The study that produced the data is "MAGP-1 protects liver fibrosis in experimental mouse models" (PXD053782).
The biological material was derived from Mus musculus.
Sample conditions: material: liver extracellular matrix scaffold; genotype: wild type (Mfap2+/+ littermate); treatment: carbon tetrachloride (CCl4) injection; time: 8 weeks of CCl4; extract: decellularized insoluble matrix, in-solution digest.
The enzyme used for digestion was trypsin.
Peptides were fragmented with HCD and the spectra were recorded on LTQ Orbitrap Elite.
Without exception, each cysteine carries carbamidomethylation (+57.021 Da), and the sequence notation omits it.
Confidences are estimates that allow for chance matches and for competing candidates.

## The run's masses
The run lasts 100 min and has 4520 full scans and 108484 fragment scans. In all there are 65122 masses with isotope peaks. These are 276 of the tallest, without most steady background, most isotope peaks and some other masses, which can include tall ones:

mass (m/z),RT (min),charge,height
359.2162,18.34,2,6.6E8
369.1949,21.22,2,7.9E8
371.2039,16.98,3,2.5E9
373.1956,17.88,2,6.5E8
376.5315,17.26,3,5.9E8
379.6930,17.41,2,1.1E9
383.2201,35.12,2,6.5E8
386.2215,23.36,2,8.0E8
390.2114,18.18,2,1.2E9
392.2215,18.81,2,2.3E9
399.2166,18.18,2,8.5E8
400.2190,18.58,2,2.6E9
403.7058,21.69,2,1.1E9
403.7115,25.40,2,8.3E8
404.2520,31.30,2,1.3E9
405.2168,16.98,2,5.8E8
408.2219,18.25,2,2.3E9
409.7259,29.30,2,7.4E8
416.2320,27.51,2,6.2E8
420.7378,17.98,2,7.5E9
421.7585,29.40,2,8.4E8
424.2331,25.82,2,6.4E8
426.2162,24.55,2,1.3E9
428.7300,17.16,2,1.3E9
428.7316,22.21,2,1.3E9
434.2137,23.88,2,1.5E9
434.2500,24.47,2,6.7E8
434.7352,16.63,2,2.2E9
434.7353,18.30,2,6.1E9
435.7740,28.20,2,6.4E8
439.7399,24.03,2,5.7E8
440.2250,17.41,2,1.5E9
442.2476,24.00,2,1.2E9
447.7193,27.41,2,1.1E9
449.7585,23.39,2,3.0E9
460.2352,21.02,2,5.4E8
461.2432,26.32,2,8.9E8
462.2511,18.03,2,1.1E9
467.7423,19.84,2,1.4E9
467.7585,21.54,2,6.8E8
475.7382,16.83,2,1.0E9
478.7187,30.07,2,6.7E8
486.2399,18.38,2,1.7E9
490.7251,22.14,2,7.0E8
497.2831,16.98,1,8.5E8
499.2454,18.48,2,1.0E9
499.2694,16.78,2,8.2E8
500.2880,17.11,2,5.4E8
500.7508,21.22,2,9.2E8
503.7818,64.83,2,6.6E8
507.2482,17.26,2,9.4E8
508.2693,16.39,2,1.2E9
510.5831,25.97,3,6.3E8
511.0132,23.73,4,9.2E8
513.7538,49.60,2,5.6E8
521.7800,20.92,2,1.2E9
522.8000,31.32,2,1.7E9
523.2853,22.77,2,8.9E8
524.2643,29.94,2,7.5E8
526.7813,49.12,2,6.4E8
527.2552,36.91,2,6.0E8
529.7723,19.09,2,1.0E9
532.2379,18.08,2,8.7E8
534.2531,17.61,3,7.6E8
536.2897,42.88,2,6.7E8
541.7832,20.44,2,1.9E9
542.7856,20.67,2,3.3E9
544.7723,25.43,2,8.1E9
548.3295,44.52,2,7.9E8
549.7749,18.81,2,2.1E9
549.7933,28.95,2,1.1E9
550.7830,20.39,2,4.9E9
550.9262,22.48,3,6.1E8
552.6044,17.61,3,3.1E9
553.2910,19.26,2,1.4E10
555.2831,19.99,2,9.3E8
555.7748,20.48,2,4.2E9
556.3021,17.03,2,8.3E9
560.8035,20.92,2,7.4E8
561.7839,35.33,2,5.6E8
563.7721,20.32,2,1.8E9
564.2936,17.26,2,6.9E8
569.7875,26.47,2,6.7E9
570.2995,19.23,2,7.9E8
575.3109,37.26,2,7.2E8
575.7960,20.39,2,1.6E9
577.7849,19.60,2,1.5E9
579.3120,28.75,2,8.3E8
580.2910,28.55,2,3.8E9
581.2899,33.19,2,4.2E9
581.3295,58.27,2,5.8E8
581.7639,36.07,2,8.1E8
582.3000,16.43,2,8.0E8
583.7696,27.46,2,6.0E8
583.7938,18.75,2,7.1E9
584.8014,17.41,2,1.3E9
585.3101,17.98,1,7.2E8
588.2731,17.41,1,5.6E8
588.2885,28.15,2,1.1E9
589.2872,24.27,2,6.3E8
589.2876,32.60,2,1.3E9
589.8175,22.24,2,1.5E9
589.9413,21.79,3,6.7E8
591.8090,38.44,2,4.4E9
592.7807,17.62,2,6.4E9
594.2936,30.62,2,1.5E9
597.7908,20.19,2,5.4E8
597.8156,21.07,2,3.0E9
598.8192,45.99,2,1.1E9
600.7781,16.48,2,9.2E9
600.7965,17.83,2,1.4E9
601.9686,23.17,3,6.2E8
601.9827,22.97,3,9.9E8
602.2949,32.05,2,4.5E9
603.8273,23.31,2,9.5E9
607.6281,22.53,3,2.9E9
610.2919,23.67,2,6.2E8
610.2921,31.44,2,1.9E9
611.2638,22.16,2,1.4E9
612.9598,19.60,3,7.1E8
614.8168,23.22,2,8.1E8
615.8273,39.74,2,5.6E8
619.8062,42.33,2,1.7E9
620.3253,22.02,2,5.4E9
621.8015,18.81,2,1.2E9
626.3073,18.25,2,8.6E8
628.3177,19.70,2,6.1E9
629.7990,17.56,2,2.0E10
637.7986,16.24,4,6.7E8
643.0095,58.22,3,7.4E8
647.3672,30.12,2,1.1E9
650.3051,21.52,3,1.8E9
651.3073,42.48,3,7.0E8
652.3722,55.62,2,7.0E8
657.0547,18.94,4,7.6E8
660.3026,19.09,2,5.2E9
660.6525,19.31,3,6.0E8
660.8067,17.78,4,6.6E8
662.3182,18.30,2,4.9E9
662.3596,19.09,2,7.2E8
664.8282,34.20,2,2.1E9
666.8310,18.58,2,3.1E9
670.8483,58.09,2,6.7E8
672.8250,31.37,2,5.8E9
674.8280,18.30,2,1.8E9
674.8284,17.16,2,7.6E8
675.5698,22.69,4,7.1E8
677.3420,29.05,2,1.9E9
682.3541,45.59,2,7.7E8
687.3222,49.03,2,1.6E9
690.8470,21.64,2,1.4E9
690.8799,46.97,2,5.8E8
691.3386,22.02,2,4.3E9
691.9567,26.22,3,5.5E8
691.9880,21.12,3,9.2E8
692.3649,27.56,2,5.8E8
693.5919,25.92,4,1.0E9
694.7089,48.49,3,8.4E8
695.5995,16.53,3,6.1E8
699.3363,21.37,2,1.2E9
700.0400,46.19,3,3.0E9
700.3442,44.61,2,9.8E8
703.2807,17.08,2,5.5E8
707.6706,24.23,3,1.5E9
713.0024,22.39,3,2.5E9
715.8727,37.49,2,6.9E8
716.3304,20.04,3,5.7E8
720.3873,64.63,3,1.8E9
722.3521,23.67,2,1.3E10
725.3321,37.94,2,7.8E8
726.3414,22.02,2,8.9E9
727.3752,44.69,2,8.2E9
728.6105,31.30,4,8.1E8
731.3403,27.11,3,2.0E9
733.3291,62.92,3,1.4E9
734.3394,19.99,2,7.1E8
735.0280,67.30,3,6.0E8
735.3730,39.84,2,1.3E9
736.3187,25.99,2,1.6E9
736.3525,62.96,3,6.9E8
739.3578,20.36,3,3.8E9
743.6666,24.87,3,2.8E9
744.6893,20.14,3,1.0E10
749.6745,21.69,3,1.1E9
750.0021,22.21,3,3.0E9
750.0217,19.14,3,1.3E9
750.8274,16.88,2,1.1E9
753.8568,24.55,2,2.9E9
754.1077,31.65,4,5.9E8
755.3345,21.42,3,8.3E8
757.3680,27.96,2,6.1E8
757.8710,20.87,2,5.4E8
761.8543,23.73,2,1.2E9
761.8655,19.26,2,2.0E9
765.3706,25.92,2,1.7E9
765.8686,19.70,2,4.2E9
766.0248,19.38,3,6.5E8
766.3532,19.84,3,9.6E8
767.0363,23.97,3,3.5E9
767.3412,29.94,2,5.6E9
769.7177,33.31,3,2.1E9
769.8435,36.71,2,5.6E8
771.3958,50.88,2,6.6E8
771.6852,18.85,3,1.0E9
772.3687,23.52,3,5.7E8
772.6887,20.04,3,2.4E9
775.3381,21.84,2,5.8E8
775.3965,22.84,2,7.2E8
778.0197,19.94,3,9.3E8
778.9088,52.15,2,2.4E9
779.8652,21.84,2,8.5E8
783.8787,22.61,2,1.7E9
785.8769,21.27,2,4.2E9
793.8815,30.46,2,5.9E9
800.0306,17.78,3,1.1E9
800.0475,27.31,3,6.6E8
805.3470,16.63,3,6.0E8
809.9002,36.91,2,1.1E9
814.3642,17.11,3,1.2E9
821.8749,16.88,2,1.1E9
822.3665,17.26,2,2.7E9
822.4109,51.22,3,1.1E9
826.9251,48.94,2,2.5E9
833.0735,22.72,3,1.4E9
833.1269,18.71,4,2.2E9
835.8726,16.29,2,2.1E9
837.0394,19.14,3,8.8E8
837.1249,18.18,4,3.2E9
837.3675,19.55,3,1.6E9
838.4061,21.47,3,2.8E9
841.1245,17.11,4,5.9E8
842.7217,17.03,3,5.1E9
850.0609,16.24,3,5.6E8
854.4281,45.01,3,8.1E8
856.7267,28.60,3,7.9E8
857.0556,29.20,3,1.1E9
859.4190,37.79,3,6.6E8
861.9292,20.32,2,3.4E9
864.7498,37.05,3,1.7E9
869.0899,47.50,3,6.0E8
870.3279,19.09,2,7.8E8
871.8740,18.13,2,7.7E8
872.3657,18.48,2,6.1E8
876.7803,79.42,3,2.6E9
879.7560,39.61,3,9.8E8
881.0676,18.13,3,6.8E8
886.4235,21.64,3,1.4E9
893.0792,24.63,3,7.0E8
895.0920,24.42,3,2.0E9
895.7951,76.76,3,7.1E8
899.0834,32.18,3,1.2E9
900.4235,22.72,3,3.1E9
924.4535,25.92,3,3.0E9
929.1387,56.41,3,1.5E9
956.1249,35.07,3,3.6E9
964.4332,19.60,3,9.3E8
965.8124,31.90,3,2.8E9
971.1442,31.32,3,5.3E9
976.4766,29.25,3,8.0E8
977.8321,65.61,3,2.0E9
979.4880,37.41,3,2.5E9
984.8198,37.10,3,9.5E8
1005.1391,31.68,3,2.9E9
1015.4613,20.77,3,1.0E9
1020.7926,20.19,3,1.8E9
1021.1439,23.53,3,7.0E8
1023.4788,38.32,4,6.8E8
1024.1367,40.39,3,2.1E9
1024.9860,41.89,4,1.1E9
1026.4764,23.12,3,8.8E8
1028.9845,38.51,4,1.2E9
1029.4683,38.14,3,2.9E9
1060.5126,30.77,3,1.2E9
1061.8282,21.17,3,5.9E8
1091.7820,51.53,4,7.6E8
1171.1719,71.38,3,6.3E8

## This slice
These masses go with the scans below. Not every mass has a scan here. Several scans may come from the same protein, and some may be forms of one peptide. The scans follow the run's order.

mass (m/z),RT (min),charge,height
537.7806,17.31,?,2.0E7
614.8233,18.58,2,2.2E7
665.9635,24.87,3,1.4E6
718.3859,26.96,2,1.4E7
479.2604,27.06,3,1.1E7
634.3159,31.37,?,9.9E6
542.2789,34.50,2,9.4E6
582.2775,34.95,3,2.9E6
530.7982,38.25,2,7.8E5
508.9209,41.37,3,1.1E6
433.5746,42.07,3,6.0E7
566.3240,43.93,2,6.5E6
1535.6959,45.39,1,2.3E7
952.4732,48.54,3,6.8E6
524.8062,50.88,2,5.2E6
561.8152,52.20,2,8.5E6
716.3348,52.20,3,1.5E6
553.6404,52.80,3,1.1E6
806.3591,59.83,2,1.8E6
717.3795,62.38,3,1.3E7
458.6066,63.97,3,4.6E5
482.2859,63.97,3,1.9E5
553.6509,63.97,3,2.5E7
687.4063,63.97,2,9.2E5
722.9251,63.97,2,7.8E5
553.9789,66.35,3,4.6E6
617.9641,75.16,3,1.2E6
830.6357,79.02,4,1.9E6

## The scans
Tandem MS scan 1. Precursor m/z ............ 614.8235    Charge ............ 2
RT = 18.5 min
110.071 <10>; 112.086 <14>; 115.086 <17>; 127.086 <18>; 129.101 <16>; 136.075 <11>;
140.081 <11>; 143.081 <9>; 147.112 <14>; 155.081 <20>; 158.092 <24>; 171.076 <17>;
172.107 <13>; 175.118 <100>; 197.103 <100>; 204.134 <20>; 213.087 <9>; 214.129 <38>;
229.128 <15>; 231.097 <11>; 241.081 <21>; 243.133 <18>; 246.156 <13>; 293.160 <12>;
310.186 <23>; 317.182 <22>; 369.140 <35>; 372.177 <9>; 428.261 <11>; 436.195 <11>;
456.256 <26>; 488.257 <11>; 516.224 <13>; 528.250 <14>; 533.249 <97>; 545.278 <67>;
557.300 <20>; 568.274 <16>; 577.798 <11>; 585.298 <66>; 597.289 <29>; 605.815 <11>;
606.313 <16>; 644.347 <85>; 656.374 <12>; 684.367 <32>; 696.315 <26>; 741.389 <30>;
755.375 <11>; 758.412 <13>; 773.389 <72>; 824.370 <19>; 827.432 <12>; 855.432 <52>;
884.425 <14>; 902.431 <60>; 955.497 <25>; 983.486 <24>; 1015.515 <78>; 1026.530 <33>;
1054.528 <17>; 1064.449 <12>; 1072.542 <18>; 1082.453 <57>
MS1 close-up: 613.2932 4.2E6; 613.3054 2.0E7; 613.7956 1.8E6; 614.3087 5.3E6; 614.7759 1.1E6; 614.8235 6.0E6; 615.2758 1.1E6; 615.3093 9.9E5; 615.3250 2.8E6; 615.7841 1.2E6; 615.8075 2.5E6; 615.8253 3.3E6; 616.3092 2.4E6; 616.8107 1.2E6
Assigned peaks:
175.118  y1
197.103  b2-NH3
644.347  y6
1015.515  y9
773.389  y7
545.278  y5
585.298  b5
902.431  y8
855.432  b8
214.129  b2
1026.530  a10
684.367  b6
741.389  b7
456.256  b4
955.497  a9
983.486  b9
158.092  y1-NH3
310.186  b3-NH3
557.300  a5
243.133  int. LE
1054.528  b10
606.313  precursor-NH3++
568.274  b5-NH3
229.128  y2-NH3
884.425  y8-H2O
112.086  imm(R-NH3)
528.250  y5-NH3
246.156  y2
656.374  a6
827.432  a8
577.798  y10-NH3++
488.257  y4
605.815  precursor-H2O++
755.375  y7-H2O
428.261  a4
372.177  int. LEE
Proposed peptides:
  GRLEEVGNQAR 99%
Source protein: Apolipoprotein E (Apoe, P08226)

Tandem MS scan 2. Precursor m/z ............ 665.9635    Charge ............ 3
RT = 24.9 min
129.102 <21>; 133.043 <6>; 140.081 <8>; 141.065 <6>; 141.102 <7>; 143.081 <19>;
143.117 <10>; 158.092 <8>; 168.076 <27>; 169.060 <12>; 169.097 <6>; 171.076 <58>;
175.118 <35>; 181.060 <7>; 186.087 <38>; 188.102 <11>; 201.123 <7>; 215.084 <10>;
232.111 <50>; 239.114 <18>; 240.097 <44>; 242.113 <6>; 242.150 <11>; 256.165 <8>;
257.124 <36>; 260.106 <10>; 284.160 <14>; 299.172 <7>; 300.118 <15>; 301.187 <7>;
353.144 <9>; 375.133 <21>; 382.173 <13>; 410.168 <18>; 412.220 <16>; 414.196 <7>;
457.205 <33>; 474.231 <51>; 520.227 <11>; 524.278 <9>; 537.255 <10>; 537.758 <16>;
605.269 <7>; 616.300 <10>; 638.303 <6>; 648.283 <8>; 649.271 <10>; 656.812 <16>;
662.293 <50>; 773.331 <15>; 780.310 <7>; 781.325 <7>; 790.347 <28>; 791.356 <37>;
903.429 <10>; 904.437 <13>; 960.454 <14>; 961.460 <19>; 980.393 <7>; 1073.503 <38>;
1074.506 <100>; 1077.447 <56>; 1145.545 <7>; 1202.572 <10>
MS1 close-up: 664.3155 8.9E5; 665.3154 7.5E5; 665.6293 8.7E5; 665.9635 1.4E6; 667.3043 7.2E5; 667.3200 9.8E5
Assigned peaks:
1077.447  y9
232.111  a2
791.356  b7 iso1
175.118  y1
790.347  b7
375.133  b3
520.227  y4
649.271  y5
260.106  b2
158.092  y1-NH3
780.310  y6
980.393  y8
133.043  a1
Proposed peptides:
  CVDLQSSKPAEMEACNR isolated at M+1 99%
Source protein: Papilin (Papln, Q9EPX2)

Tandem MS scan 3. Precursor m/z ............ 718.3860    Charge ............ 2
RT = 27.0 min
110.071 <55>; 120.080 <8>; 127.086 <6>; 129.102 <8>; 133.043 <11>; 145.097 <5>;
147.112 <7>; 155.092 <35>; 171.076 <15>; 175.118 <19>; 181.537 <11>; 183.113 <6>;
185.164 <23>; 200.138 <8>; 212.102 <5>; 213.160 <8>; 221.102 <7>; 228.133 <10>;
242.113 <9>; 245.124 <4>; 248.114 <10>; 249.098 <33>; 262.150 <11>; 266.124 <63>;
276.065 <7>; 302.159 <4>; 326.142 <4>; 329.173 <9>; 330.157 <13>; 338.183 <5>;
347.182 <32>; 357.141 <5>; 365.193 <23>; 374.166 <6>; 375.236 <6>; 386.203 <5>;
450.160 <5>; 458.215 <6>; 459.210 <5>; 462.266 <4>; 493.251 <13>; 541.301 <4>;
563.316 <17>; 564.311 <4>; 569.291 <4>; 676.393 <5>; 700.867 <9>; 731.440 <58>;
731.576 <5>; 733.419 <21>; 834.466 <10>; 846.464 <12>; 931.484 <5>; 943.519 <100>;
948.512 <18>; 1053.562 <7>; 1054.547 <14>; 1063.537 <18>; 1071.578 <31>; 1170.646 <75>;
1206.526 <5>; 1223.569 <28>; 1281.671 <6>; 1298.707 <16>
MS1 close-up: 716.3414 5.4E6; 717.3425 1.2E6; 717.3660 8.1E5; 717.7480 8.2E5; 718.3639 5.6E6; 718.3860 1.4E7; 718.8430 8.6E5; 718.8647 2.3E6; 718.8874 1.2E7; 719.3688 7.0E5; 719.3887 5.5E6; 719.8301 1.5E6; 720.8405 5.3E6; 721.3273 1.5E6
Assigned peaks:
943.519  y9
1170.646  y11
266.124  b2
731.440  y7
110.071  imm(H)
249.098  b2-NH3
347.182  b3-H2O
1071.578  y10
365.193  b3
175.118  y1
1298.707  y12
1054.547  y10-NH3
493.251  b4
846.464  y8
262.150  y2
228.133  int. QV
248.114  b2-H2O
200.138  int. QV-CO
1053.562  y10-H2O
1281.671  y12-NH3
375.236  y3
357.141  int. PDGS
569.291  int. PDGSLV
245.124  y2-NH3
Proposed peptides:
  HQVQPDGSLVISR 99%
Source protein: Papilin (Papln, Q9EPX2)
Another precursor seems to contribute: IVCDNTGITTVSR (2+, m/z 718.36): b2 213.160, y4 462.266, y5 563.316, y6 676.393, y7 733.419, y8 834.466, y9 948.512, y10 1063.537, y11 1223.569

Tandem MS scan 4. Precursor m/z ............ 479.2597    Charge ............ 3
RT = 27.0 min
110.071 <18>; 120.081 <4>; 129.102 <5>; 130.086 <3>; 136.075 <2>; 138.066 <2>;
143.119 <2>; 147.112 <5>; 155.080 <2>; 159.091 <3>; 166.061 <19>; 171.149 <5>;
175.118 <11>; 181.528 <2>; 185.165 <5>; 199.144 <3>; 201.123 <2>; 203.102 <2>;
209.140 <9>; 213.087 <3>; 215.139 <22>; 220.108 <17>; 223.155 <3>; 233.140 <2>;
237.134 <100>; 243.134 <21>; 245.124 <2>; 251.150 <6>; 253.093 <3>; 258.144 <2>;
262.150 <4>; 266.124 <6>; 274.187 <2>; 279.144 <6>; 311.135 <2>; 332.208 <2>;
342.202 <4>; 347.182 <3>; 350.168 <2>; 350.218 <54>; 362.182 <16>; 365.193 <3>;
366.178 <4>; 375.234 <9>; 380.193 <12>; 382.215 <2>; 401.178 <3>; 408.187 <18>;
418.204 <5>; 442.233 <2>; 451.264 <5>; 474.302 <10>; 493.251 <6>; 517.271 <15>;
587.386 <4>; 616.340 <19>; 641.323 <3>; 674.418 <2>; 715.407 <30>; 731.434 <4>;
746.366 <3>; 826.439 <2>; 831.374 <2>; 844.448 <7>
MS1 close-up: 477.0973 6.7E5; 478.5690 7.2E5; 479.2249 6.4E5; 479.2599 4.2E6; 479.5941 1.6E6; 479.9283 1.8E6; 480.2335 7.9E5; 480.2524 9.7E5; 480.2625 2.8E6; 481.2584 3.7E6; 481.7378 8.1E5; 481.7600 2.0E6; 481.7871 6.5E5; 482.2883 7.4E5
The same neutral mass as scan 3, at another charge and at about the same time. Recurring here: scan 3's b2, b3, b4, y1, y2, y3 and y7.
Assigned peaks:
110.071  imm(H)
175.118  y1
474.302  y4
375.234  y3
493.251  b4
266.124  b2
731.434  y7
262.150  y2
587.386  y5
365.193  b3
347.182  b3-H2O
245.124  y2-NH3
831.374  b8-H2O
674.418  y6
Proposed peptides:
  HQVQPDGSLVISR 99%
Source protein: Papilin (Papln, Q9EPX2)

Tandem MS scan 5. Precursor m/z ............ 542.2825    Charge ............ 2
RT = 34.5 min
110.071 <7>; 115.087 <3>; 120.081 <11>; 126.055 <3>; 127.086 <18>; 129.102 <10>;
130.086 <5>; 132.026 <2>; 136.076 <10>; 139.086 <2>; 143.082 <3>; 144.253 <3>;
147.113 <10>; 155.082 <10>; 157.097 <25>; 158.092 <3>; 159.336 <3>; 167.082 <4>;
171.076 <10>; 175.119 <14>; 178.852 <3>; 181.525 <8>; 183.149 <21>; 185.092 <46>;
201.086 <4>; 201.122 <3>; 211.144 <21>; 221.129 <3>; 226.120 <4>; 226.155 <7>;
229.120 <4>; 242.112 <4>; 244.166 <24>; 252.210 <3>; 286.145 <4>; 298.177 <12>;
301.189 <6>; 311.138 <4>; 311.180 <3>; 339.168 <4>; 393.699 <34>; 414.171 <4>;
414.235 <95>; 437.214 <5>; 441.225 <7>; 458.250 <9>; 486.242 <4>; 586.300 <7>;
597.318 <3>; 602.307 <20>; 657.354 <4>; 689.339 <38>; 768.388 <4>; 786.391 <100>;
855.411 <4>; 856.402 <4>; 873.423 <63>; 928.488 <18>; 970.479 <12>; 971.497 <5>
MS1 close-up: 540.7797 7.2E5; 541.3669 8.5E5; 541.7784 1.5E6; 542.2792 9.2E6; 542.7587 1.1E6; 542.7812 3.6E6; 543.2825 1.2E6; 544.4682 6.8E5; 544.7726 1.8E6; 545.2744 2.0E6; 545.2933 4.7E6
Assigned peaks:
786.391  y7
873.423  y8
185.092  int. PS
689.339  y6
393.699  y7++
157.097  int. PS-CO
211.144  b2
183.149  a2
602.307  y5
175.119  y1
298.177  b3
970.479  y9
458.250  y3
441.225  y3-NH3
437.214  y8++
855.411  y8-H2O
242.112  int. PSG
856.402  y8-NH3
167.082  int. PS-H2O
158.092  y1-NH3
Proposed peptides:
  LPSPSGSPWR 99%
Source protein: Papilin (Papln, Q9EPX2)

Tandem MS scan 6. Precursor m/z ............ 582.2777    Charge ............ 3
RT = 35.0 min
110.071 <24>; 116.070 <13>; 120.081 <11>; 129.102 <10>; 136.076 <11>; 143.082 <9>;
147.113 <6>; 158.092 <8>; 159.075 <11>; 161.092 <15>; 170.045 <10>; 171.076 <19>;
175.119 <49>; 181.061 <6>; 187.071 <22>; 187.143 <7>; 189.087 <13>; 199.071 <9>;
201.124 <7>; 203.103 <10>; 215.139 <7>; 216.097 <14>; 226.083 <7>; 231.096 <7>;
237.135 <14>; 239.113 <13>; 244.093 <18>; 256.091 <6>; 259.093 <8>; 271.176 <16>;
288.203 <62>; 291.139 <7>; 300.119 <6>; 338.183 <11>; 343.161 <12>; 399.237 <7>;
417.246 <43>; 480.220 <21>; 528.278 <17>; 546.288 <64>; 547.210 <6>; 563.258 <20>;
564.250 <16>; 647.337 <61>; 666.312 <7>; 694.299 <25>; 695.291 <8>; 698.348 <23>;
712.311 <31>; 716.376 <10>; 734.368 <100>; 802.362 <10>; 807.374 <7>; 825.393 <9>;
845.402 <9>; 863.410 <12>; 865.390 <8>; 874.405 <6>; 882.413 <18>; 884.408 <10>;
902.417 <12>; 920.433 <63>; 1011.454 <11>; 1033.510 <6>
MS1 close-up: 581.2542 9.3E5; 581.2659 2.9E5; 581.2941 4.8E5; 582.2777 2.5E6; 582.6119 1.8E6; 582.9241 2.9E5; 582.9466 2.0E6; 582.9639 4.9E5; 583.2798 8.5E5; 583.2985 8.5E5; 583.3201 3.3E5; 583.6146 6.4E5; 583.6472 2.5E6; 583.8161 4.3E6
Assigned peaks:
734.368  y6
546.288  y4
920.433  y8
288.203  y2
647.337  y5
175.119  y1
417.246  y3
712.311  b6
694.299  b6-H2O
110.071  imm(H)
187.071  int. GQ(+0.98)
480.220  b4
563.258  b5-H2O
171.076  int. ST-H2O
882.413  b8
244.093  b2
528.278  y4-H2O
271.176  y2-NH3
161.092  int. ST-CO
237.135  int. VH
216.097  a2
189.087  int. ST
239.113  int. HT
902.417  y8-H2O
863.410  y7
343.161  b3
159.075  int. GQ(+0.98)-CO
338.183  int. VHT
1011.454  b9
203.103  int. TE-CO
845.402  y7-H2O
825.393  b7
259.093  int. EE
865.390  b8-NH3
158.092  y1-NH3
231.096  int. TE
291.139  b5++
399.237  y3-H2O
226.083  b2-H2O
1033.510  y9
Proposed peptides:
  NEVHTMLGQ(+0.98)STEEIR 99%
Source protein: Apolipoprotein E (Apoe, P08226)

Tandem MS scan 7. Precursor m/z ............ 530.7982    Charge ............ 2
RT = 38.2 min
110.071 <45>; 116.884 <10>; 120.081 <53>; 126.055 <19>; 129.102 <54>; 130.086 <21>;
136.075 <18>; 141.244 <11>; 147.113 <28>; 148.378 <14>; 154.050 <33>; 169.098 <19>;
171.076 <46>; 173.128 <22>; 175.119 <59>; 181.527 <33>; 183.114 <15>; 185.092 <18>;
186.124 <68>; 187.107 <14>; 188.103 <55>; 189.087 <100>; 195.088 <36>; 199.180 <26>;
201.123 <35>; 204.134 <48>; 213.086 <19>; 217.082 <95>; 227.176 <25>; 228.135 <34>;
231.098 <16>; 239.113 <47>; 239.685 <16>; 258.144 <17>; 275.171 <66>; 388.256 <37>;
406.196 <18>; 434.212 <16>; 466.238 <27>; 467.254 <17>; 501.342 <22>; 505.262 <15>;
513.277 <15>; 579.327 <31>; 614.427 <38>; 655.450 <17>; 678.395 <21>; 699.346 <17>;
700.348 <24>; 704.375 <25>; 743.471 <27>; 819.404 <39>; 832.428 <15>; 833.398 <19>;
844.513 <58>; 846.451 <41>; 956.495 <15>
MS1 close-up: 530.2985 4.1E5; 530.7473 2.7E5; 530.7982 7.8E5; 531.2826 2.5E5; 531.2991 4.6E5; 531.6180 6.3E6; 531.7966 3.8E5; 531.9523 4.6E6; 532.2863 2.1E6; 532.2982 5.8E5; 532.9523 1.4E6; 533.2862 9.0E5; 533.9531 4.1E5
Assigned peaks:
189.087  a2
217.082  b2
186.124  y2-H2O
275.171  y3
844.513  y8
129.102  y1-H2O
204.134  y2
614.427  y6
388.256  y4
147.113  y1
743.471  y7
501.342  y5
130.086  y1-NH3
258.144  y3-NH3
187.107  y2-NH3
Proposed peptides:
  SETELLLAGK 99%
Source protein: Diacylglycerol kinase delta (Dgkd, E9PUQ8)

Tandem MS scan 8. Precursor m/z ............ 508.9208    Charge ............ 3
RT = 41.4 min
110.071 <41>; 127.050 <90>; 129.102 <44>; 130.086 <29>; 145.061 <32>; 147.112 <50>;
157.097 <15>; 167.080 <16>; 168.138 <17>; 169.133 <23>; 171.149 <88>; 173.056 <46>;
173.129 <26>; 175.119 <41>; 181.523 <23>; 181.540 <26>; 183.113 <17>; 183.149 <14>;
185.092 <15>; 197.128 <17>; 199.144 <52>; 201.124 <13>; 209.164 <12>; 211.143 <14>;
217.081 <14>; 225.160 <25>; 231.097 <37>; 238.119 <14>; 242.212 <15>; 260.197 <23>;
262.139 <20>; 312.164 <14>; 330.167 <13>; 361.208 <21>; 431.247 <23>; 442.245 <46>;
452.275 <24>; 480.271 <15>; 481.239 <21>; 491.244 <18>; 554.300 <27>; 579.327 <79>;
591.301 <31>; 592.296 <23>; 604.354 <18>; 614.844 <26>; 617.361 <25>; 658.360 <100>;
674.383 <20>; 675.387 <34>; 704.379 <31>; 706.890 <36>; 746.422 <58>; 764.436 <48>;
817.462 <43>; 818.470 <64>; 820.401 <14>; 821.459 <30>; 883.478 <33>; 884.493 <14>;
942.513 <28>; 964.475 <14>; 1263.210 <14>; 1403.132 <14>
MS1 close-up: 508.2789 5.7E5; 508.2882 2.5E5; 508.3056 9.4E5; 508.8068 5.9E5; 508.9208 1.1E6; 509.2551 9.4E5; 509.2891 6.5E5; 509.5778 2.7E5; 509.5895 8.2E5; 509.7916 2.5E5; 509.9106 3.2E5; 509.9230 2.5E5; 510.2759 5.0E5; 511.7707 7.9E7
Assigned peaks:
658.360  y6-NH3
746.422  y7
147.112  y1
442.245  y8++
173.056  b2
129.102  y1-H2O
110.071  imm(H)
675.387  y6
883.478  y8
145.061  a2
130.086  y1-NH3
260.197  y2
604.354  y5
Proposed peptides:
  GDEGSPVHAAACLLK 99%
Source protein: Papilin (Papln, Q9EPX2)

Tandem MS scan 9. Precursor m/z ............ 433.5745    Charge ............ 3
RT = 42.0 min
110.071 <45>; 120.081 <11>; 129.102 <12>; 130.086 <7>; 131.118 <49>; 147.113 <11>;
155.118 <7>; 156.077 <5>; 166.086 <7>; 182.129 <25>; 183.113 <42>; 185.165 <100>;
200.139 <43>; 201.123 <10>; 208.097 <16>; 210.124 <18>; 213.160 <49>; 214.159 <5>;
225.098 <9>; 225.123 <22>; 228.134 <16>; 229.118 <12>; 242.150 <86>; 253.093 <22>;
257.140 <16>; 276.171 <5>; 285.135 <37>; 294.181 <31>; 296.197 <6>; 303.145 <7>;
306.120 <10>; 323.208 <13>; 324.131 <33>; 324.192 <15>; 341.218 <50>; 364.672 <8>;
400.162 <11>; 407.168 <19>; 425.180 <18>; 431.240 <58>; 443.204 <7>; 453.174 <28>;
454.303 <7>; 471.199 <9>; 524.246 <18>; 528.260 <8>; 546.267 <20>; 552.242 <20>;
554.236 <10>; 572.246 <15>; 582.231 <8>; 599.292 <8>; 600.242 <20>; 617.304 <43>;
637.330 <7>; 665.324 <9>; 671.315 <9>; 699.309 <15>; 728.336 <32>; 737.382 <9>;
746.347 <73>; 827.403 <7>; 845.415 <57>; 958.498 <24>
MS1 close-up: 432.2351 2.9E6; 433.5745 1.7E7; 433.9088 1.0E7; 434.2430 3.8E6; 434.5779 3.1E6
Assigned peaks:
185.165  int. VL-CO
242.150  b2
746.347  y6
431.240  y3
845.415  y7
341.218  b3
213.160  int. VL
110.071  imm(H)
617.304  y5
200.139  int. QV-CO
285.135  int. HF
324.131  int. ADH
728.336  y6-H2O
294.181  y2
453.174  int. EADH
958.498  y8
225.123  b2-NH3
253.093  int. DH
546.267  y4
257.140  int. HF-CO
228.134  int. QV
324.192  b3-NH3
323.208  b3-H2O
229.118  int. VE
129.102  y1-H2O
120.081  imm(F)
147.113  y1
400.162  int. DHF
201.123  int. VE-CO
225.098  int. DH-CO
471.199  int. ADHF
599.292  y5-H2O
364.672  y6-H2O++
528.260  y4-H2O
454.303  b4
827.403  y7-H2O
130.086  y1-NH3
276.171  y2-H2O
Proposed peptides:
  IQVLVEADHFK 99%
Source protein: Galectin-3 (Lgals3, P16110)

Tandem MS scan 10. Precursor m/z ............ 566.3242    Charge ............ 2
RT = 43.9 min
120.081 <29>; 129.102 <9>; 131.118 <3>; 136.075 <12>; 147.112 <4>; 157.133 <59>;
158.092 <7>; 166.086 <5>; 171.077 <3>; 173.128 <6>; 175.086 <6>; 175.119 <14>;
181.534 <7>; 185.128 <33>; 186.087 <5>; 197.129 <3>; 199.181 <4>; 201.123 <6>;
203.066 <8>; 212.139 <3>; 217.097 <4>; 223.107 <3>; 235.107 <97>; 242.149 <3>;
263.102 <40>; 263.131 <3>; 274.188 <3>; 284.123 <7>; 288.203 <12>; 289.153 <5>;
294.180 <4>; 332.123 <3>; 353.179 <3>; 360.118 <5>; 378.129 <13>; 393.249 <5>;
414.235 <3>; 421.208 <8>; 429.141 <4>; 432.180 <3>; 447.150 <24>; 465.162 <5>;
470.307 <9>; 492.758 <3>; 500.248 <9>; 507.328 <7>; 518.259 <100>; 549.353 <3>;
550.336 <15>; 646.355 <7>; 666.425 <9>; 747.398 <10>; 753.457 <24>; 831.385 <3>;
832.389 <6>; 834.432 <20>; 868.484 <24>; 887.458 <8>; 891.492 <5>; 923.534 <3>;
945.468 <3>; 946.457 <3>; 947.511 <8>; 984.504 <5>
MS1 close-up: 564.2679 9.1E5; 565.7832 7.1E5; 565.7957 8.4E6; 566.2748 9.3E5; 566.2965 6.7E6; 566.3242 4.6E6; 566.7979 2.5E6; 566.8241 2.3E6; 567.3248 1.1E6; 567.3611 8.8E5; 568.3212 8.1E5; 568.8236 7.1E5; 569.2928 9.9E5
Assigned peaks:
518.259  y5
157.133  a2
185.128  b2
120.081  imm(F)
834.432  y8
747.398  y7
500.248  y5-H2O
947.511  y9
421.208  y4
646.355  y6
166.086  y1
353.179  int. PPGT
414.235  int. STKP
Proposed peptides:
  AILSTKPPGTF 99%
Source protein: Signal transducer and activator of transcription 3 (Stat3, P42227)

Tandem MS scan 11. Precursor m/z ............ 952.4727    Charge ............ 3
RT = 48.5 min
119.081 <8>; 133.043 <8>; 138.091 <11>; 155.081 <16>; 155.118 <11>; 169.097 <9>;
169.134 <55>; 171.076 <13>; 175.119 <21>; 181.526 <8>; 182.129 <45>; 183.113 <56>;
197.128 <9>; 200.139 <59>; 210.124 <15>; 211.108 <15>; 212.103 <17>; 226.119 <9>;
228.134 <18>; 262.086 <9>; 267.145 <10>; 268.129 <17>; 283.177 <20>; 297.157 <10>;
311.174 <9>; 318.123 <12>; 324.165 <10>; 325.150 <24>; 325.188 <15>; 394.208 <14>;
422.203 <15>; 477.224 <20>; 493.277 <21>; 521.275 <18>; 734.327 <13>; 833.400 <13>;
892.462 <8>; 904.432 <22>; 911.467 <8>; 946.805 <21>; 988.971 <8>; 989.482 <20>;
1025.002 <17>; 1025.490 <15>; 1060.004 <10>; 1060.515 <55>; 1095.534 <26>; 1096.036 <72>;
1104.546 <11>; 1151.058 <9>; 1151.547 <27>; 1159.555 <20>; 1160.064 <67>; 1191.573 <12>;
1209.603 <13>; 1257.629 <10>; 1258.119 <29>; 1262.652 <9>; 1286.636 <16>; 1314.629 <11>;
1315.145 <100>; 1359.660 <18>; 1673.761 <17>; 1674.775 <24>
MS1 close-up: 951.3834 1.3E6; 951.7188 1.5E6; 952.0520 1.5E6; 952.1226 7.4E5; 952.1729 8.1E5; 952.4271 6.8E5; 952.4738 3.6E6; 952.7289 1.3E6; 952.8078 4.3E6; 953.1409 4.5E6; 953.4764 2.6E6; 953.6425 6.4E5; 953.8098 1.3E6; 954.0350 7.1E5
Assigned peaks:
200.139  a2
1095.534  y21++
325.150  b4-NH3
1674.775  y16 iso1
904.432  y8
175.119  y1
946.805  precursor-NH3+++
477.224  y4
1159.555  y22++
1359.660  y13
228.134  b2
521.275  b6-NH3
1673.761  y16
268.129  b3-NH3
212.103  int. GGP
422.203  b5-NH3
325.188  int. PVQ
211.108  b2-NH3
210.124  b2-H2O
833.400  y7
734.327  y6
1191.573  y11
318.123  y2-NH3
1314.629  y26++
1104.546  y10
324.165  b4-H2O
1060.004  y20++
1257.629  y24++
267.145  b3-H2O
1151.058  y22-NH3++
1262.652  b13-NH3
133.043  imm(C(cam))
988.971  y18++
Proposed peptides:
  QVGGPVQAAAFRPGCPASSLAVQEAACR 99%
Source protein: Uncharacterized protein C2orf72 homolog (Q9CYS6)

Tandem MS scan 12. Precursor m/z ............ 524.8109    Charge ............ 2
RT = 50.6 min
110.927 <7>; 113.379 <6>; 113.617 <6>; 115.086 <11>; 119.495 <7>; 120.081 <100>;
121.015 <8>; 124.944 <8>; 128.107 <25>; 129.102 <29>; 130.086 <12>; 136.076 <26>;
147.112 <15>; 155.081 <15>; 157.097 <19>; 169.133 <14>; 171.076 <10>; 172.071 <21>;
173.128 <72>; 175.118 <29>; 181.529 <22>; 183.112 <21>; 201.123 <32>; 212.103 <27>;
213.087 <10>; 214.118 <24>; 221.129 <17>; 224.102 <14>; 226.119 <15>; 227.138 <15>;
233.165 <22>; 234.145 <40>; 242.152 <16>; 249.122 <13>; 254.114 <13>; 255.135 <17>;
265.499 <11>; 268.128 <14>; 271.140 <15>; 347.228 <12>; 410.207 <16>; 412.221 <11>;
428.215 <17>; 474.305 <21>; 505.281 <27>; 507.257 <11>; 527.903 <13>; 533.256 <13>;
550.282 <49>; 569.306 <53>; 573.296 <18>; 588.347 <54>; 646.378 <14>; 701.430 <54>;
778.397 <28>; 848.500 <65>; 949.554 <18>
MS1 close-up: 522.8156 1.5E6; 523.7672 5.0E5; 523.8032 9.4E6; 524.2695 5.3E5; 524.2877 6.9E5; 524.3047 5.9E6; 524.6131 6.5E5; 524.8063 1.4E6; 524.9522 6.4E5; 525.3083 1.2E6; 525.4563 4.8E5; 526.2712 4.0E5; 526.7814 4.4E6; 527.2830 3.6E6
Assigned peaks:
120.081  imm(F)
173.128  a2
848.500  y7
701.430  y6
588.347  y5
201.123  b2
175.118  y1
474.305  y4
183.112  b2-H2O
949.554  y8
Proposed peptides:
  VTFLNTVVR 99%
Source protein: Autophagy-related protein 2 homolog A (Atg2a, Q6P4T0)

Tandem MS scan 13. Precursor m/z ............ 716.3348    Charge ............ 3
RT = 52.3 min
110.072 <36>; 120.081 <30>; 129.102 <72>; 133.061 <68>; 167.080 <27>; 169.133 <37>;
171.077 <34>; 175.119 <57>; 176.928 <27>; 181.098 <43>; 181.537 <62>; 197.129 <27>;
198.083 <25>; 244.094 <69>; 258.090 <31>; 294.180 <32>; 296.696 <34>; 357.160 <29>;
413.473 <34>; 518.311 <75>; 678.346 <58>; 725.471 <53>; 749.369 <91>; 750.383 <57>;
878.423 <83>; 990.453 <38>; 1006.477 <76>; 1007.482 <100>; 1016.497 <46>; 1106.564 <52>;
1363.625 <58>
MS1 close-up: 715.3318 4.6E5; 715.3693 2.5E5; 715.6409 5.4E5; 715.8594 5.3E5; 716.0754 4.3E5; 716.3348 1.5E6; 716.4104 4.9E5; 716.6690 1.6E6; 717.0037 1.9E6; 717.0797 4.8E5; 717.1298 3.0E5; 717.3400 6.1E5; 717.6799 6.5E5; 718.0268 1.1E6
Assigned peaks:
1007.482  y17-H2O++
749.369  y6
878.423  y7
1006.477  y8
518.311  y4
244.094  b2
678.346  y5
175.119  y1
1016.497  y17++
169.133  int. PV-CO
258.090  int. PC
120.081  imm(F)
357.160  int. PCV
197.129  int. PV
Proposed peptides:
  DQPTLTEPCVQEACPVFR 90%
Source protein: Papilin (Papln, Q9EPX2)

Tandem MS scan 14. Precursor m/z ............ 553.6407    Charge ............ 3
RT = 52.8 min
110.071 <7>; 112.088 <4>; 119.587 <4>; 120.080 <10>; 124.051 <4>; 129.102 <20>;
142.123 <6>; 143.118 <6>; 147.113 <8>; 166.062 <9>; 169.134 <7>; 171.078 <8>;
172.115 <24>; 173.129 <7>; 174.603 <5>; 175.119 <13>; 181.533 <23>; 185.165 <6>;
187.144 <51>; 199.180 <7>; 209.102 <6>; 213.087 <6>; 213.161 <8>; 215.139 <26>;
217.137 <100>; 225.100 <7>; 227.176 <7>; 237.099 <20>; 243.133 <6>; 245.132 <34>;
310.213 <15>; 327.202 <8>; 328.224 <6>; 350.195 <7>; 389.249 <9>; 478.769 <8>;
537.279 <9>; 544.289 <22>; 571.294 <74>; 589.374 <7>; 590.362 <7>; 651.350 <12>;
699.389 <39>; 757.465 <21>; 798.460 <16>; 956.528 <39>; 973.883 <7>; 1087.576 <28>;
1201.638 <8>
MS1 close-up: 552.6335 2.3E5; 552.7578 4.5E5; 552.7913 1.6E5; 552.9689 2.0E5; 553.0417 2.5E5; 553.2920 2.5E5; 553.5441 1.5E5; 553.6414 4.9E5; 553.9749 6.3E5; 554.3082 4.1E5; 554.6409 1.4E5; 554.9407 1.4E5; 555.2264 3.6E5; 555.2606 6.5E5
Assigned peaks:
217.137  a2
571.294  y5
187.144  int. IT-CO
956.528  y9
699.389  y6
245.132  b2
1087.576  y10
215.139  int. IT
544.289  y10++
798.460  y7
310.213  int. LIT-H2O
175.119  y1
651.350  y12++
478.769  y9++
199.180  int. LI-CO
350.195  y6++
227.176  int. LI
328.224  int. LIT
112.088  imm(R-NH3)
Proposed peptides:
  MLITIMGTVKPNANR 99%
Source protein: Galectin-3 (Lgals3, P16110)

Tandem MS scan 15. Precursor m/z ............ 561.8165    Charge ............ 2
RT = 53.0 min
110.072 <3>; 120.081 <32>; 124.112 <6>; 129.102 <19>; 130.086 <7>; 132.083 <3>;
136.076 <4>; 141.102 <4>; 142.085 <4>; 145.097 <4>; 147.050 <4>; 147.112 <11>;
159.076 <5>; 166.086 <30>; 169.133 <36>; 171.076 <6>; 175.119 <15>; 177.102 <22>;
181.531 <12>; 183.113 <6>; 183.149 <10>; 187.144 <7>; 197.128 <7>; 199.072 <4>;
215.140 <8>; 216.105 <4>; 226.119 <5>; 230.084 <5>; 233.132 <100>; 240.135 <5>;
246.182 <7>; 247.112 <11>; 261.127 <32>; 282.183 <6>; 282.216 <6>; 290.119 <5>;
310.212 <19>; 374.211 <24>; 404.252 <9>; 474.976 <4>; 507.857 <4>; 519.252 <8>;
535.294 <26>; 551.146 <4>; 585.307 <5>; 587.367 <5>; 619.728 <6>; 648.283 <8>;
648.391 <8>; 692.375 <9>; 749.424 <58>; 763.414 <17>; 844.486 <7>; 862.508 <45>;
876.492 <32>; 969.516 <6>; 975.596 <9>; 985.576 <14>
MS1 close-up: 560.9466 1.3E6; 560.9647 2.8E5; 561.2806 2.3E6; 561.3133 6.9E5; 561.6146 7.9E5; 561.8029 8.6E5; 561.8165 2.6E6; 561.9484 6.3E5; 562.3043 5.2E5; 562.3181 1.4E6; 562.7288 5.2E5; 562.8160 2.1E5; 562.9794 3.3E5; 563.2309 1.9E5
Assigned peaks:
233.132  a2
749.424  y7
862.508  y8
261.127  b2
535.294  y5
374.211  b3
310.212  b3-CH4SO
129.102  y1-H2O
147.112  y1
975.596  y9
404.252  y4
215.140  int. IT
246.182  y2
187.144  int. IT-CO
197.128  b2-CH4SO
130.086  y1-NH3
159.076  int. GT
290.119  int. MGT
Proposed peptides:
  M(+15.99)LITIMGTVK 99%
Source protein: Galectin-3 (Lgals3, P16110)

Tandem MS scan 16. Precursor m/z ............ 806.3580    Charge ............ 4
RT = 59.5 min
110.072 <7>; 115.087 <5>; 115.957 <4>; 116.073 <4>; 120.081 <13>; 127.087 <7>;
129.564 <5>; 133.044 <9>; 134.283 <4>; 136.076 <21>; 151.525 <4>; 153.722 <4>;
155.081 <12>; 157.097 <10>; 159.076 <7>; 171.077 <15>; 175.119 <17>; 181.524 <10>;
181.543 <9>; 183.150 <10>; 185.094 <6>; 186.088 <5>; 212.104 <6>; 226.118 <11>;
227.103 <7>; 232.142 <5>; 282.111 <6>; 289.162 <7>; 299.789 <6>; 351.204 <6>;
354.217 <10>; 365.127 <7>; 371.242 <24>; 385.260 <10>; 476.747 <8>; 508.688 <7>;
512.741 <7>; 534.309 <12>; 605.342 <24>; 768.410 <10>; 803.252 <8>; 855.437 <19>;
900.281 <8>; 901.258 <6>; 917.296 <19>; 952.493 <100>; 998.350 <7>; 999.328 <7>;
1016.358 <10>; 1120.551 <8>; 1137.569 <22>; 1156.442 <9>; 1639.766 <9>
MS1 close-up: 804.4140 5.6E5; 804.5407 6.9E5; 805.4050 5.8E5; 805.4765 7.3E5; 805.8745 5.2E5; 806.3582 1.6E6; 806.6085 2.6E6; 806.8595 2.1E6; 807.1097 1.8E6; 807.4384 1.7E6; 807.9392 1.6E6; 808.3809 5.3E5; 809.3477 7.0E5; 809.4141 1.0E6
Assigned peaks:
952.493  y8
605.342  y5
371.242  y3
1137.569  y10
136.076  imm(Y)
917.296  b7
855.437  y7
175.119  y1
120.081  imm(F)
155.081  int. GP
534.309  y4
226.118  int. QP
1016.358  b8
157.097  int. VG
354.217  y3-NH3
768.410  y6
1639.766  y15
133.044  imm(C(cam))
476.747  y8++
900.281  b7-NH3
1120.551  y10-NH3
803.252  b6
365.127  b3
127.087  int. GP-CO
159.076  int. AS
999.328  b8-NH3
998.350  b8-H2O
185.094  int. PS
186.088  int. GQ
Proposed peptides:
  FGCCYDNVASAAGPLGEGCVGQPSYAYPVR 90%
Source protein: Papilin (Papln, Q9EPX2)

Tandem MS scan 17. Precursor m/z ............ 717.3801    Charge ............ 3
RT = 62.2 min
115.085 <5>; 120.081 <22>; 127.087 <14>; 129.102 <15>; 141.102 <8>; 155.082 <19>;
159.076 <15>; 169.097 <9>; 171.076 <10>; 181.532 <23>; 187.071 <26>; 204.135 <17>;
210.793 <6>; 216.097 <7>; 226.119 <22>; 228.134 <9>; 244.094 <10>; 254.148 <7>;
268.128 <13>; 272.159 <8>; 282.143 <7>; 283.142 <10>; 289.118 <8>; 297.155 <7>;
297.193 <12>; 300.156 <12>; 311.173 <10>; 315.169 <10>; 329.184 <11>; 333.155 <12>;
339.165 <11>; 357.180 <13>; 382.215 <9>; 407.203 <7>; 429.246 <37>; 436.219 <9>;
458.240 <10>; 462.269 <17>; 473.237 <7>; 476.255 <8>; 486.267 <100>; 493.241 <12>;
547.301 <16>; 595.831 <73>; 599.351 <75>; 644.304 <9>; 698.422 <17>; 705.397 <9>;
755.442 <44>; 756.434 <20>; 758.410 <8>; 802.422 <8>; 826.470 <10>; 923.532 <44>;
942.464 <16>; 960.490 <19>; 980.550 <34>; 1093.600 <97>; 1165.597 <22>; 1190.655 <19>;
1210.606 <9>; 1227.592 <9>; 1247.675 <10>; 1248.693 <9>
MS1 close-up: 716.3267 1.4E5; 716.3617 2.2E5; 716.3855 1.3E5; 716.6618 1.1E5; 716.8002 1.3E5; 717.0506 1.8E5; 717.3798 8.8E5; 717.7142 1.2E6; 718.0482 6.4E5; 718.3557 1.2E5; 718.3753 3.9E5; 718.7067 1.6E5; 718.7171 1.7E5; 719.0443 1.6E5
Assigned peaks: no assignments
Proposed peptides: none found

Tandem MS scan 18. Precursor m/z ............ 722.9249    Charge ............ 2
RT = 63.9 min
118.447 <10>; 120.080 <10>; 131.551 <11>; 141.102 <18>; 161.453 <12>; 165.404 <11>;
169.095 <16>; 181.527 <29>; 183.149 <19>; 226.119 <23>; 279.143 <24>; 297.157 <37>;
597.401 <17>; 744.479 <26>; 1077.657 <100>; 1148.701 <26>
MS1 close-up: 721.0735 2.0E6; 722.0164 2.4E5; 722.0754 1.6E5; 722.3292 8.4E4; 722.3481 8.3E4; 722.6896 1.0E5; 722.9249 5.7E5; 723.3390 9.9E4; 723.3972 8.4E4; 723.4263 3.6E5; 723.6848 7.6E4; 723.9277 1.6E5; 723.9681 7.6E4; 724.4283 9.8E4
Assigned peaks:
1077.657  y9
297.157  b3
1148.701  y10
744.479  y6
279.143  b3-H2O
226.119  int. PQ
141.102  a2
597.401  y5
169.095  b2
120.080  imm(F)
Proposed peptides:
  APQAPVHFLVIPR 90%
Source protein: Adenosine 5'-monophosphoramidase HINT2 (Hint2, Q9D0S9)

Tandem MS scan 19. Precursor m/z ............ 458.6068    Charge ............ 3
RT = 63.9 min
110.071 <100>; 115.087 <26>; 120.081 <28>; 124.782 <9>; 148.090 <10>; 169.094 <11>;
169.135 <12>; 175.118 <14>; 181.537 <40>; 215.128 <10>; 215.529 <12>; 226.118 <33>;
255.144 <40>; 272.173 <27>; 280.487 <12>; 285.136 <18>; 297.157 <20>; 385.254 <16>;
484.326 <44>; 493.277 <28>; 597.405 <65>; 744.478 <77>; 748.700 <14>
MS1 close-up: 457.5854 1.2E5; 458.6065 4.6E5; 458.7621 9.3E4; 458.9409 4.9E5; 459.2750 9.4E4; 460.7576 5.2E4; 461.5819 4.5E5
Compared with scan 18, this peptide measures about 71.04 Da lighter. The two peak together, so the shorter may have broken off the longer in the ion source. The peaks in common include that scan's y5 and y6. Moved by the same mass: scan 18's b3 to 226.118 (b2 here).
Assigned peaks:
110.071  imm(H)
744.478  y6
597.405  y5
484.326  y4
255.144  y2-NH3
226.118  b2
120.081  imm(F)
493.277  b5
272.173  y2
297.157  b3
285.136  int. HF
385.254  y3
175.118  y1
Proposed peptides:
  PQAPVHFLVIPR 99%
Source protein: Adenosine 5'-monophosphoramidase HINT2 (Hint2, Q9D0S9)

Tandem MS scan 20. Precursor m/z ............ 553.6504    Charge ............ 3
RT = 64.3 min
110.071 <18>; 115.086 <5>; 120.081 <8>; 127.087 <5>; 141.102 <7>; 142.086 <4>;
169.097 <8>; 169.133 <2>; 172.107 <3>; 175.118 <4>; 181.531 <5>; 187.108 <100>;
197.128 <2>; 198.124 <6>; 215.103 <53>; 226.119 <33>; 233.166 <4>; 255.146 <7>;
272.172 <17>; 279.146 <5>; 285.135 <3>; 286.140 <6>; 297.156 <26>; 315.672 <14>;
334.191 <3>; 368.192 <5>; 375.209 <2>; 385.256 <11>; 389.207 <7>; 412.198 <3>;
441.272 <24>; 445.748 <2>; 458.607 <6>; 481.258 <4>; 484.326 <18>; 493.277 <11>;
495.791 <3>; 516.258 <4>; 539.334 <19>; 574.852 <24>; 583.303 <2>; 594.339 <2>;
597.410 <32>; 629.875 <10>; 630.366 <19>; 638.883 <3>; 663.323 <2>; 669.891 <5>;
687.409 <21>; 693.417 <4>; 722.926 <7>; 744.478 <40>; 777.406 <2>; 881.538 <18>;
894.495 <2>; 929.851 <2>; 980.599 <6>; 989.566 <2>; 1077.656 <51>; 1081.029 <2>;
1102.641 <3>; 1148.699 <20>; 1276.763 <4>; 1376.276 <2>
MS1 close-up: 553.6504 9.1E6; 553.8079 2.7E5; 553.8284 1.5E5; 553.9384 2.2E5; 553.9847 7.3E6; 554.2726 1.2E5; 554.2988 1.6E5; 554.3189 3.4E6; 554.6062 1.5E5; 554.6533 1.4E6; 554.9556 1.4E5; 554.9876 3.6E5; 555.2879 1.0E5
Against scan 18, this peptide measures about 214.09 Da heavier. The two peak together, so the shorter may have broken off the longer in the ion source. Recurring here: that scan's y5, y6, y9 and y10.
Assigned peaks:
187.108  a2
215.103  b2
1077.656  y9
744.478  y6
226.119  int. PQ
597.410  y5
297.156  int. APQ
574.852  y10++
441.272  y7++
687.409  y12++
1148.699  y10
539.334  y9++
630.366  y11-NH3++
484.326  y4
110.071  imm(H)
881.538  y7
272.172  y2
493.277  int. PQAPV
385.256  y3
120.081  imm(F)
169.097  int. AP
255.146  y2-NH3
141.102  int. AP-CO
722.926  y13++
458.607  y12+++
980.599  y8
198.124  int. PQ-CO
286.140  b3
368.192  int. APQA
1276.763  y11
175.118  y1
481.258  int. PVHF
638.883  y11++
334.191  int. PVH
285.135  int. HF
169.133  int. PV-CO
594.339  int. PVHFL
197.128  int. PV
Proposed peptides:
  DVAPQAPVHFLVIPR 99%
Source protein: Adenosine 5'-monophosphoramidase HINT2 (Hint2, Q9D0S9)

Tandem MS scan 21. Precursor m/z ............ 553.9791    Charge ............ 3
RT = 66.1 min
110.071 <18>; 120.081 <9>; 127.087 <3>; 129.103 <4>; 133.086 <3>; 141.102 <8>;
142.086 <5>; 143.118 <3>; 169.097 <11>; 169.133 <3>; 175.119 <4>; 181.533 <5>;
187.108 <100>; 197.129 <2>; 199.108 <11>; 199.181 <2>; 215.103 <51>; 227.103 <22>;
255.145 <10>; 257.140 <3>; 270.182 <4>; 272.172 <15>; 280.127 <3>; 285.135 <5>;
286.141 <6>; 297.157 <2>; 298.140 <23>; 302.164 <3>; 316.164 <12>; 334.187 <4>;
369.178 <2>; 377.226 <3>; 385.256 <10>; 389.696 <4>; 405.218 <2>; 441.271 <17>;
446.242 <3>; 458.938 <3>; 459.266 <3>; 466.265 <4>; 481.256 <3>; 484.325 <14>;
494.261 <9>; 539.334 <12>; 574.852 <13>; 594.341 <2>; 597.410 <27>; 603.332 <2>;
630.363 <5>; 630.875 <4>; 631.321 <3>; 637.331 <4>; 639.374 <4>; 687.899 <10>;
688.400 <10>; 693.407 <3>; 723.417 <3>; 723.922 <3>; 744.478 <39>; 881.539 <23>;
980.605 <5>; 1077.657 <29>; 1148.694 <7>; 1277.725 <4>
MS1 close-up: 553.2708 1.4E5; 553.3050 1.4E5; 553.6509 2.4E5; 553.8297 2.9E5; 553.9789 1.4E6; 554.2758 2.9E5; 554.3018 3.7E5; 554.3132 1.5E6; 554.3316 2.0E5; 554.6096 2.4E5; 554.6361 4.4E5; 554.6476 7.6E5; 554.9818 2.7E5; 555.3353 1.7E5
Relative to scan 20, the neutral mass is about 0.99 Da heavier. Shared peaks include scan 20's y6, y7, y7++, y8, y9, y9++, y10 and y10++. Shifted by that mass, divided by the ion's charge: that scan's y11++ to 639.374, y12++ to 687.899, y12+++ to 458.938, y13++ to 723.417.
Assigned peaks:
187.108  a2
215.103  b2
744.478  y6
1077.657  y9
597.410  y5
298.140  int. APQ(+0.98)
881.539  y7
227.103  int. PQ(+0.98)
110.071  imm(H)
441.271  y7++
272.172  y2
484.325  y4
574.852  y10++
539.334  y9++
169.097  int. AP
199.108  int. PQ(+0.98)-CO
688.400  y12++ iso1
255.145  y2-NH3
687.899  y12++
385.256  y3
494.261  int. PQ(+0.98)APV
120.081  imm(F)
141.102  int. AP-CO
1148.694  y10
286.141  b3
980.605  y8
285.135  int. HF
639.374  y11++
334.187  int. PVH
175.119  y1
169.133  int. PV-CO
458.938  y12+++
693.407  int. PVHFLV
631.321  int. PQ(+0.98)APVH
257.140  int. HF-CO
723.922  y13++ iso1
481.256  int. PVHF
723.417  y13++
594.341  int. PVHFL
197.129  int. PV
369.178  int. APQ(+0.98)A
Proposed peptides:
  DVAPQ(+0.98)APVHFLVIPR 99%
Source protein: Adenosine 5'-monophosphoramidase HINT2 (Hint2, Q9D0S9)

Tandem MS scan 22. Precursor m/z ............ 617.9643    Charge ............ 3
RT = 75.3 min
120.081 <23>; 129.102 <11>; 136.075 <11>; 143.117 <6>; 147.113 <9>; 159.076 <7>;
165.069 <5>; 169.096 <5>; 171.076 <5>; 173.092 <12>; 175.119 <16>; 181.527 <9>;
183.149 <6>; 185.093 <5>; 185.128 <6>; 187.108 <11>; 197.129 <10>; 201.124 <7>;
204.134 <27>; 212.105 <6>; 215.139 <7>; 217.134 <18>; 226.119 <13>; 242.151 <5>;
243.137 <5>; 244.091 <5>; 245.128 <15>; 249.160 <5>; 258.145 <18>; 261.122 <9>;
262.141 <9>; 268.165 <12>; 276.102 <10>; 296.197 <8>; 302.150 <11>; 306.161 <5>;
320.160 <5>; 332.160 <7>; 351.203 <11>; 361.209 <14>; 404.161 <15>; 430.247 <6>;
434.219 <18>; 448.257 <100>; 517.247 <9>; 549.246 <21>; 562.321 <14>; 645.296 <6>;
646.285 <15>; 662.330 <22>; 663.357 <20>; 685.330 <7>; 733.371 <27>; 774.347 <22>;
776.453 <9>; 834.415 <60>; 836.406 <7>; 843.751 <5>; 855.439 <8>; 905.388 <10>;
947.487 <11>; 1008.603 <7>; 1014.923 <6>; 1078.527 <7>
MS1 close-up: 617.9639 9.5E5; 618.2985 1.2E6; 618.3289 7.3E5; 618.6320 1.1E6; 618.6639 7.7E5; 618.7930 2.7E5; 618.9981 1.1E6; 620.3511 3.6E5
Assigned peaks:
834.415  y7
733.371  y6
774.347  b6
662.330  y5
549.246  y4
434.219  y3
175.119  y1
646.285  b5
404.161  b3
905.388  b7
276.102  b2
517.247  b4
212.105  b2-CH4SO
306.161  y2
Proposed peptides:
  M(+15.99)QQLEQMLTALDQMR 99%
Source protein: Signal transducer and activator of transcription 3 (Stat3, P42227)

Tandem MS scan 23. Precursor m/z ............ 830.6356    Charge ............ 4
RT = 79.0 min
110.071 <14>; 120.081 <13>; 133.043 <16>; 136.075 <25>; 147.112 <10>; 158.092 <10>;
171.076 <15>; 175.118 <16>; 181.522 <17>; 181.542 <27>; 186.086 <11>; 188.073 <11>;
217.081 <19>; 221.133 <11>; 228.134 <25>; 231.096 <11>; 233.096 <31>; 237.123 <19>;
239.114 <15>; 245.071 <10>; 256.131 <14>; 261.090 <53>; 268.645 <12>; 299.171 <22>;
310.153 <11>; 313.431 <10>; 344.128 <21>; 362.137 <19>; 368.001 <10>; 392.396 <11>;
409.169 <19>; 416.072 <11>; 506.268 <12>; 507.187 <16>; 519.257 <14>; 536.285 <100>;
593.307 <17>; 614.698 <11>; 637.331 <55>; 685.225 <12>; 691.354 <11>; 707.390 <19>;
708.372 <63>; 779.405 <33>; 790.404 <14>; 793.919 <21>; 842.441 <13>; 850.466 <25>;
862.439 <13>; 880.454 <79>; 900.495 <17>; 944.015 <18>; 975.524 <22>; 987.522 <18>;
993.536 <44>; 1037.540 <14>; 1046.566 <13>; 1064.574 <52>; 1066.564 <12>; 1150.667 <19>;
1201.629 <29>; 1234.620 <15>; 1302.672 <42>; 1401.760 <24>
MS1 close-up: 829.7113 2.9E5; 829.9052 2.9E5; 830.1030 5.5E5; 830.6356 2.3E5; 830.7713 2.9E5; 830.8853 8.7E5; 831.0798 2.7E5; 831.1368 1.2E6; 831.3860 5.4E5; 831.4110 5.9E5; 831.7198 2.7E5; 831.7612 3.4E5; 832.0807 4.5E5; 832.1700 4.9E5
Assigned peaks:
536.285  y4
880.454  y8
708.372  y6
637.331  y5
261.090  b2
1064.574  y10
993.536  y9
1302.672  y12
779.405  y7
233.096  a2
1201.629  y11
136.075  imm(Y)
850.466  y16++
228.134  int. IN
1401.760  y13
975.524  y9-H2O
299.171  int. INA
793.919  y15++
344.128  b3-H2O
217.081  int. TD
362.137  b3
507.187  b4-H2O
175.118  y1
133.043  imm(C(cam))
239.114  int. TH
110.071  imm(H)
1037.540  y20++
519.257  y4-NH3
862.439  y8-H2O
1046.566  y10-H2O
685.225  b5
268.645  y4++
691.354  y6-NH3
310.153  int. THA
231.096  int. ET
186.086  int. NA
158.092  y1-NH3
Proposed peptides:
  METYCNSGSTDTSSVINAVTHALTAATPYTR 99%
Source protein: D-beta-hydroxybutyrate dehydrogenase, mitochondrial (Bdh1, Q80XN0)

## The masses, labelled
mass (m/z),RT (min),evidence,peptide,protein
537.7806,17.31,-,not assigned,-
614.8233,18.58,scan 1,GRLEEVGNQAR,Apoe
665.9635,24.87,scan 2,CVDLQSSKPAEMEACNR isolated at M+1,Papln
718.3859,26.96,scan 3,HQVQPDGSLVISR,Papln
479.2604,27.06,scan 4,HQVQPDGSLVISR,Papln
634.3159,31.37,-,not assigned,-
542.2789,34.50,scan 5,LPSPSGSPWR,Papln
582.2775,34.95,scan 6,NEVHTMLGQ(+0.98)STEEIR,Apoe
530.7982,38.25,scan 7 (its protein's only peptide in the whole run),SETELLLAGK,Dgkd (rests on one peptide)
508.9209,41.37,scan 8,GDEGSPVHAAACLLK,Papln
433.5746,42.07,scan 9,IQVLVEADHFK,Lgals3
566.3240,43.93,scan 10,AILSTKPPGTF,Stat3
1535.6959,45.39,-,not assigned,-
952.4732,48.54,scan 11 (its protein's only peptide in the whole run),QVGGPVQAAAFRPGCPASSLAVQEAACR,Uncharacterized protein C2orf72 homolog (Q9CYS6) (rests on one peptide)
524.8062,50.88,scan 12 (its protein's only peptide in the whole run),VTFLNTVVR,Atg2a (rests on one peptide)
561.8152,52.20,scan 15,M(+15.99)LITIMGTVK,Lgals3
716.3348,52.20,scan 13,DQPTLTEPCVQEACPVFR,Papln
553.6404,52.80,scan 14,MLITIMGTVKPNANR,Lgals3
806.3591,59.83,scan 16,FGCCYDNVASAAGPLGEGCVGQPSYAYPVR,Papln
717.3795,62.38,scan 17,not assigned,-
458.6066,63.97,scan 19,PQAPVHFLVIPR,Hint2
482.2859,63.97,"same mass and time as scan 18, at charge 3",APQAPVHFLVIPR,Hint2
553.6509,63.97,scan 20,DVAPQAPVHFLVIPR,Hint2
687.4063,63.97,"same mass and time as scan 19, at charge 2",PQAPVHFLVIPR,Hint2
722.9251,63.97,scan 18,APQAPVHFLVIPR,Hint2
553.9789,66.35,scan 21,DVAPQ(+0.98)APVHFLVIPR,Hint2
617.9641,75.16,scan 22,M(+15.99)QQLEQMLTALDQMR,Stat3
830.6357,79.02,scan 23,METYCNSGSTDTSSVINAVTHALTAATPYTR,Bdh1

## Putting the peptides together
- Scans 1 and 6: 2 peptides of Apolipoprotein E (Apoe, P08226). These scans cover residues 130-144 and 226-236 of its 311 residues.
- Scans 2, 3, 4, 5, 8, 13 and 16: 6 peptides of Papilin (Papln, Q9EPX2). These scans cover residues 453-485, 520-536, 720-749, 845-854 and 1089-1101 of its 1280 residues.
- Scans 9, 14 and 15: 3 peptides of Galectin-3 (Lgals3, P16110). These scans cover residues 144-158 and 214-224 of its 264 residues.
- Scans 10 and 22: 2 peptides of Signal transducer and activator of transcription 3 (Stat3, P42227). These scans cover residues 200-214 and 596-606 of its 770 residues.
- Scans 18, 19, 20 and 21: 3 peptides of Adenosine 5'-monophosphoramidase HINT2 (Hint2, Q9D0S9). These scans cover residues 80-94 of its 163 residues.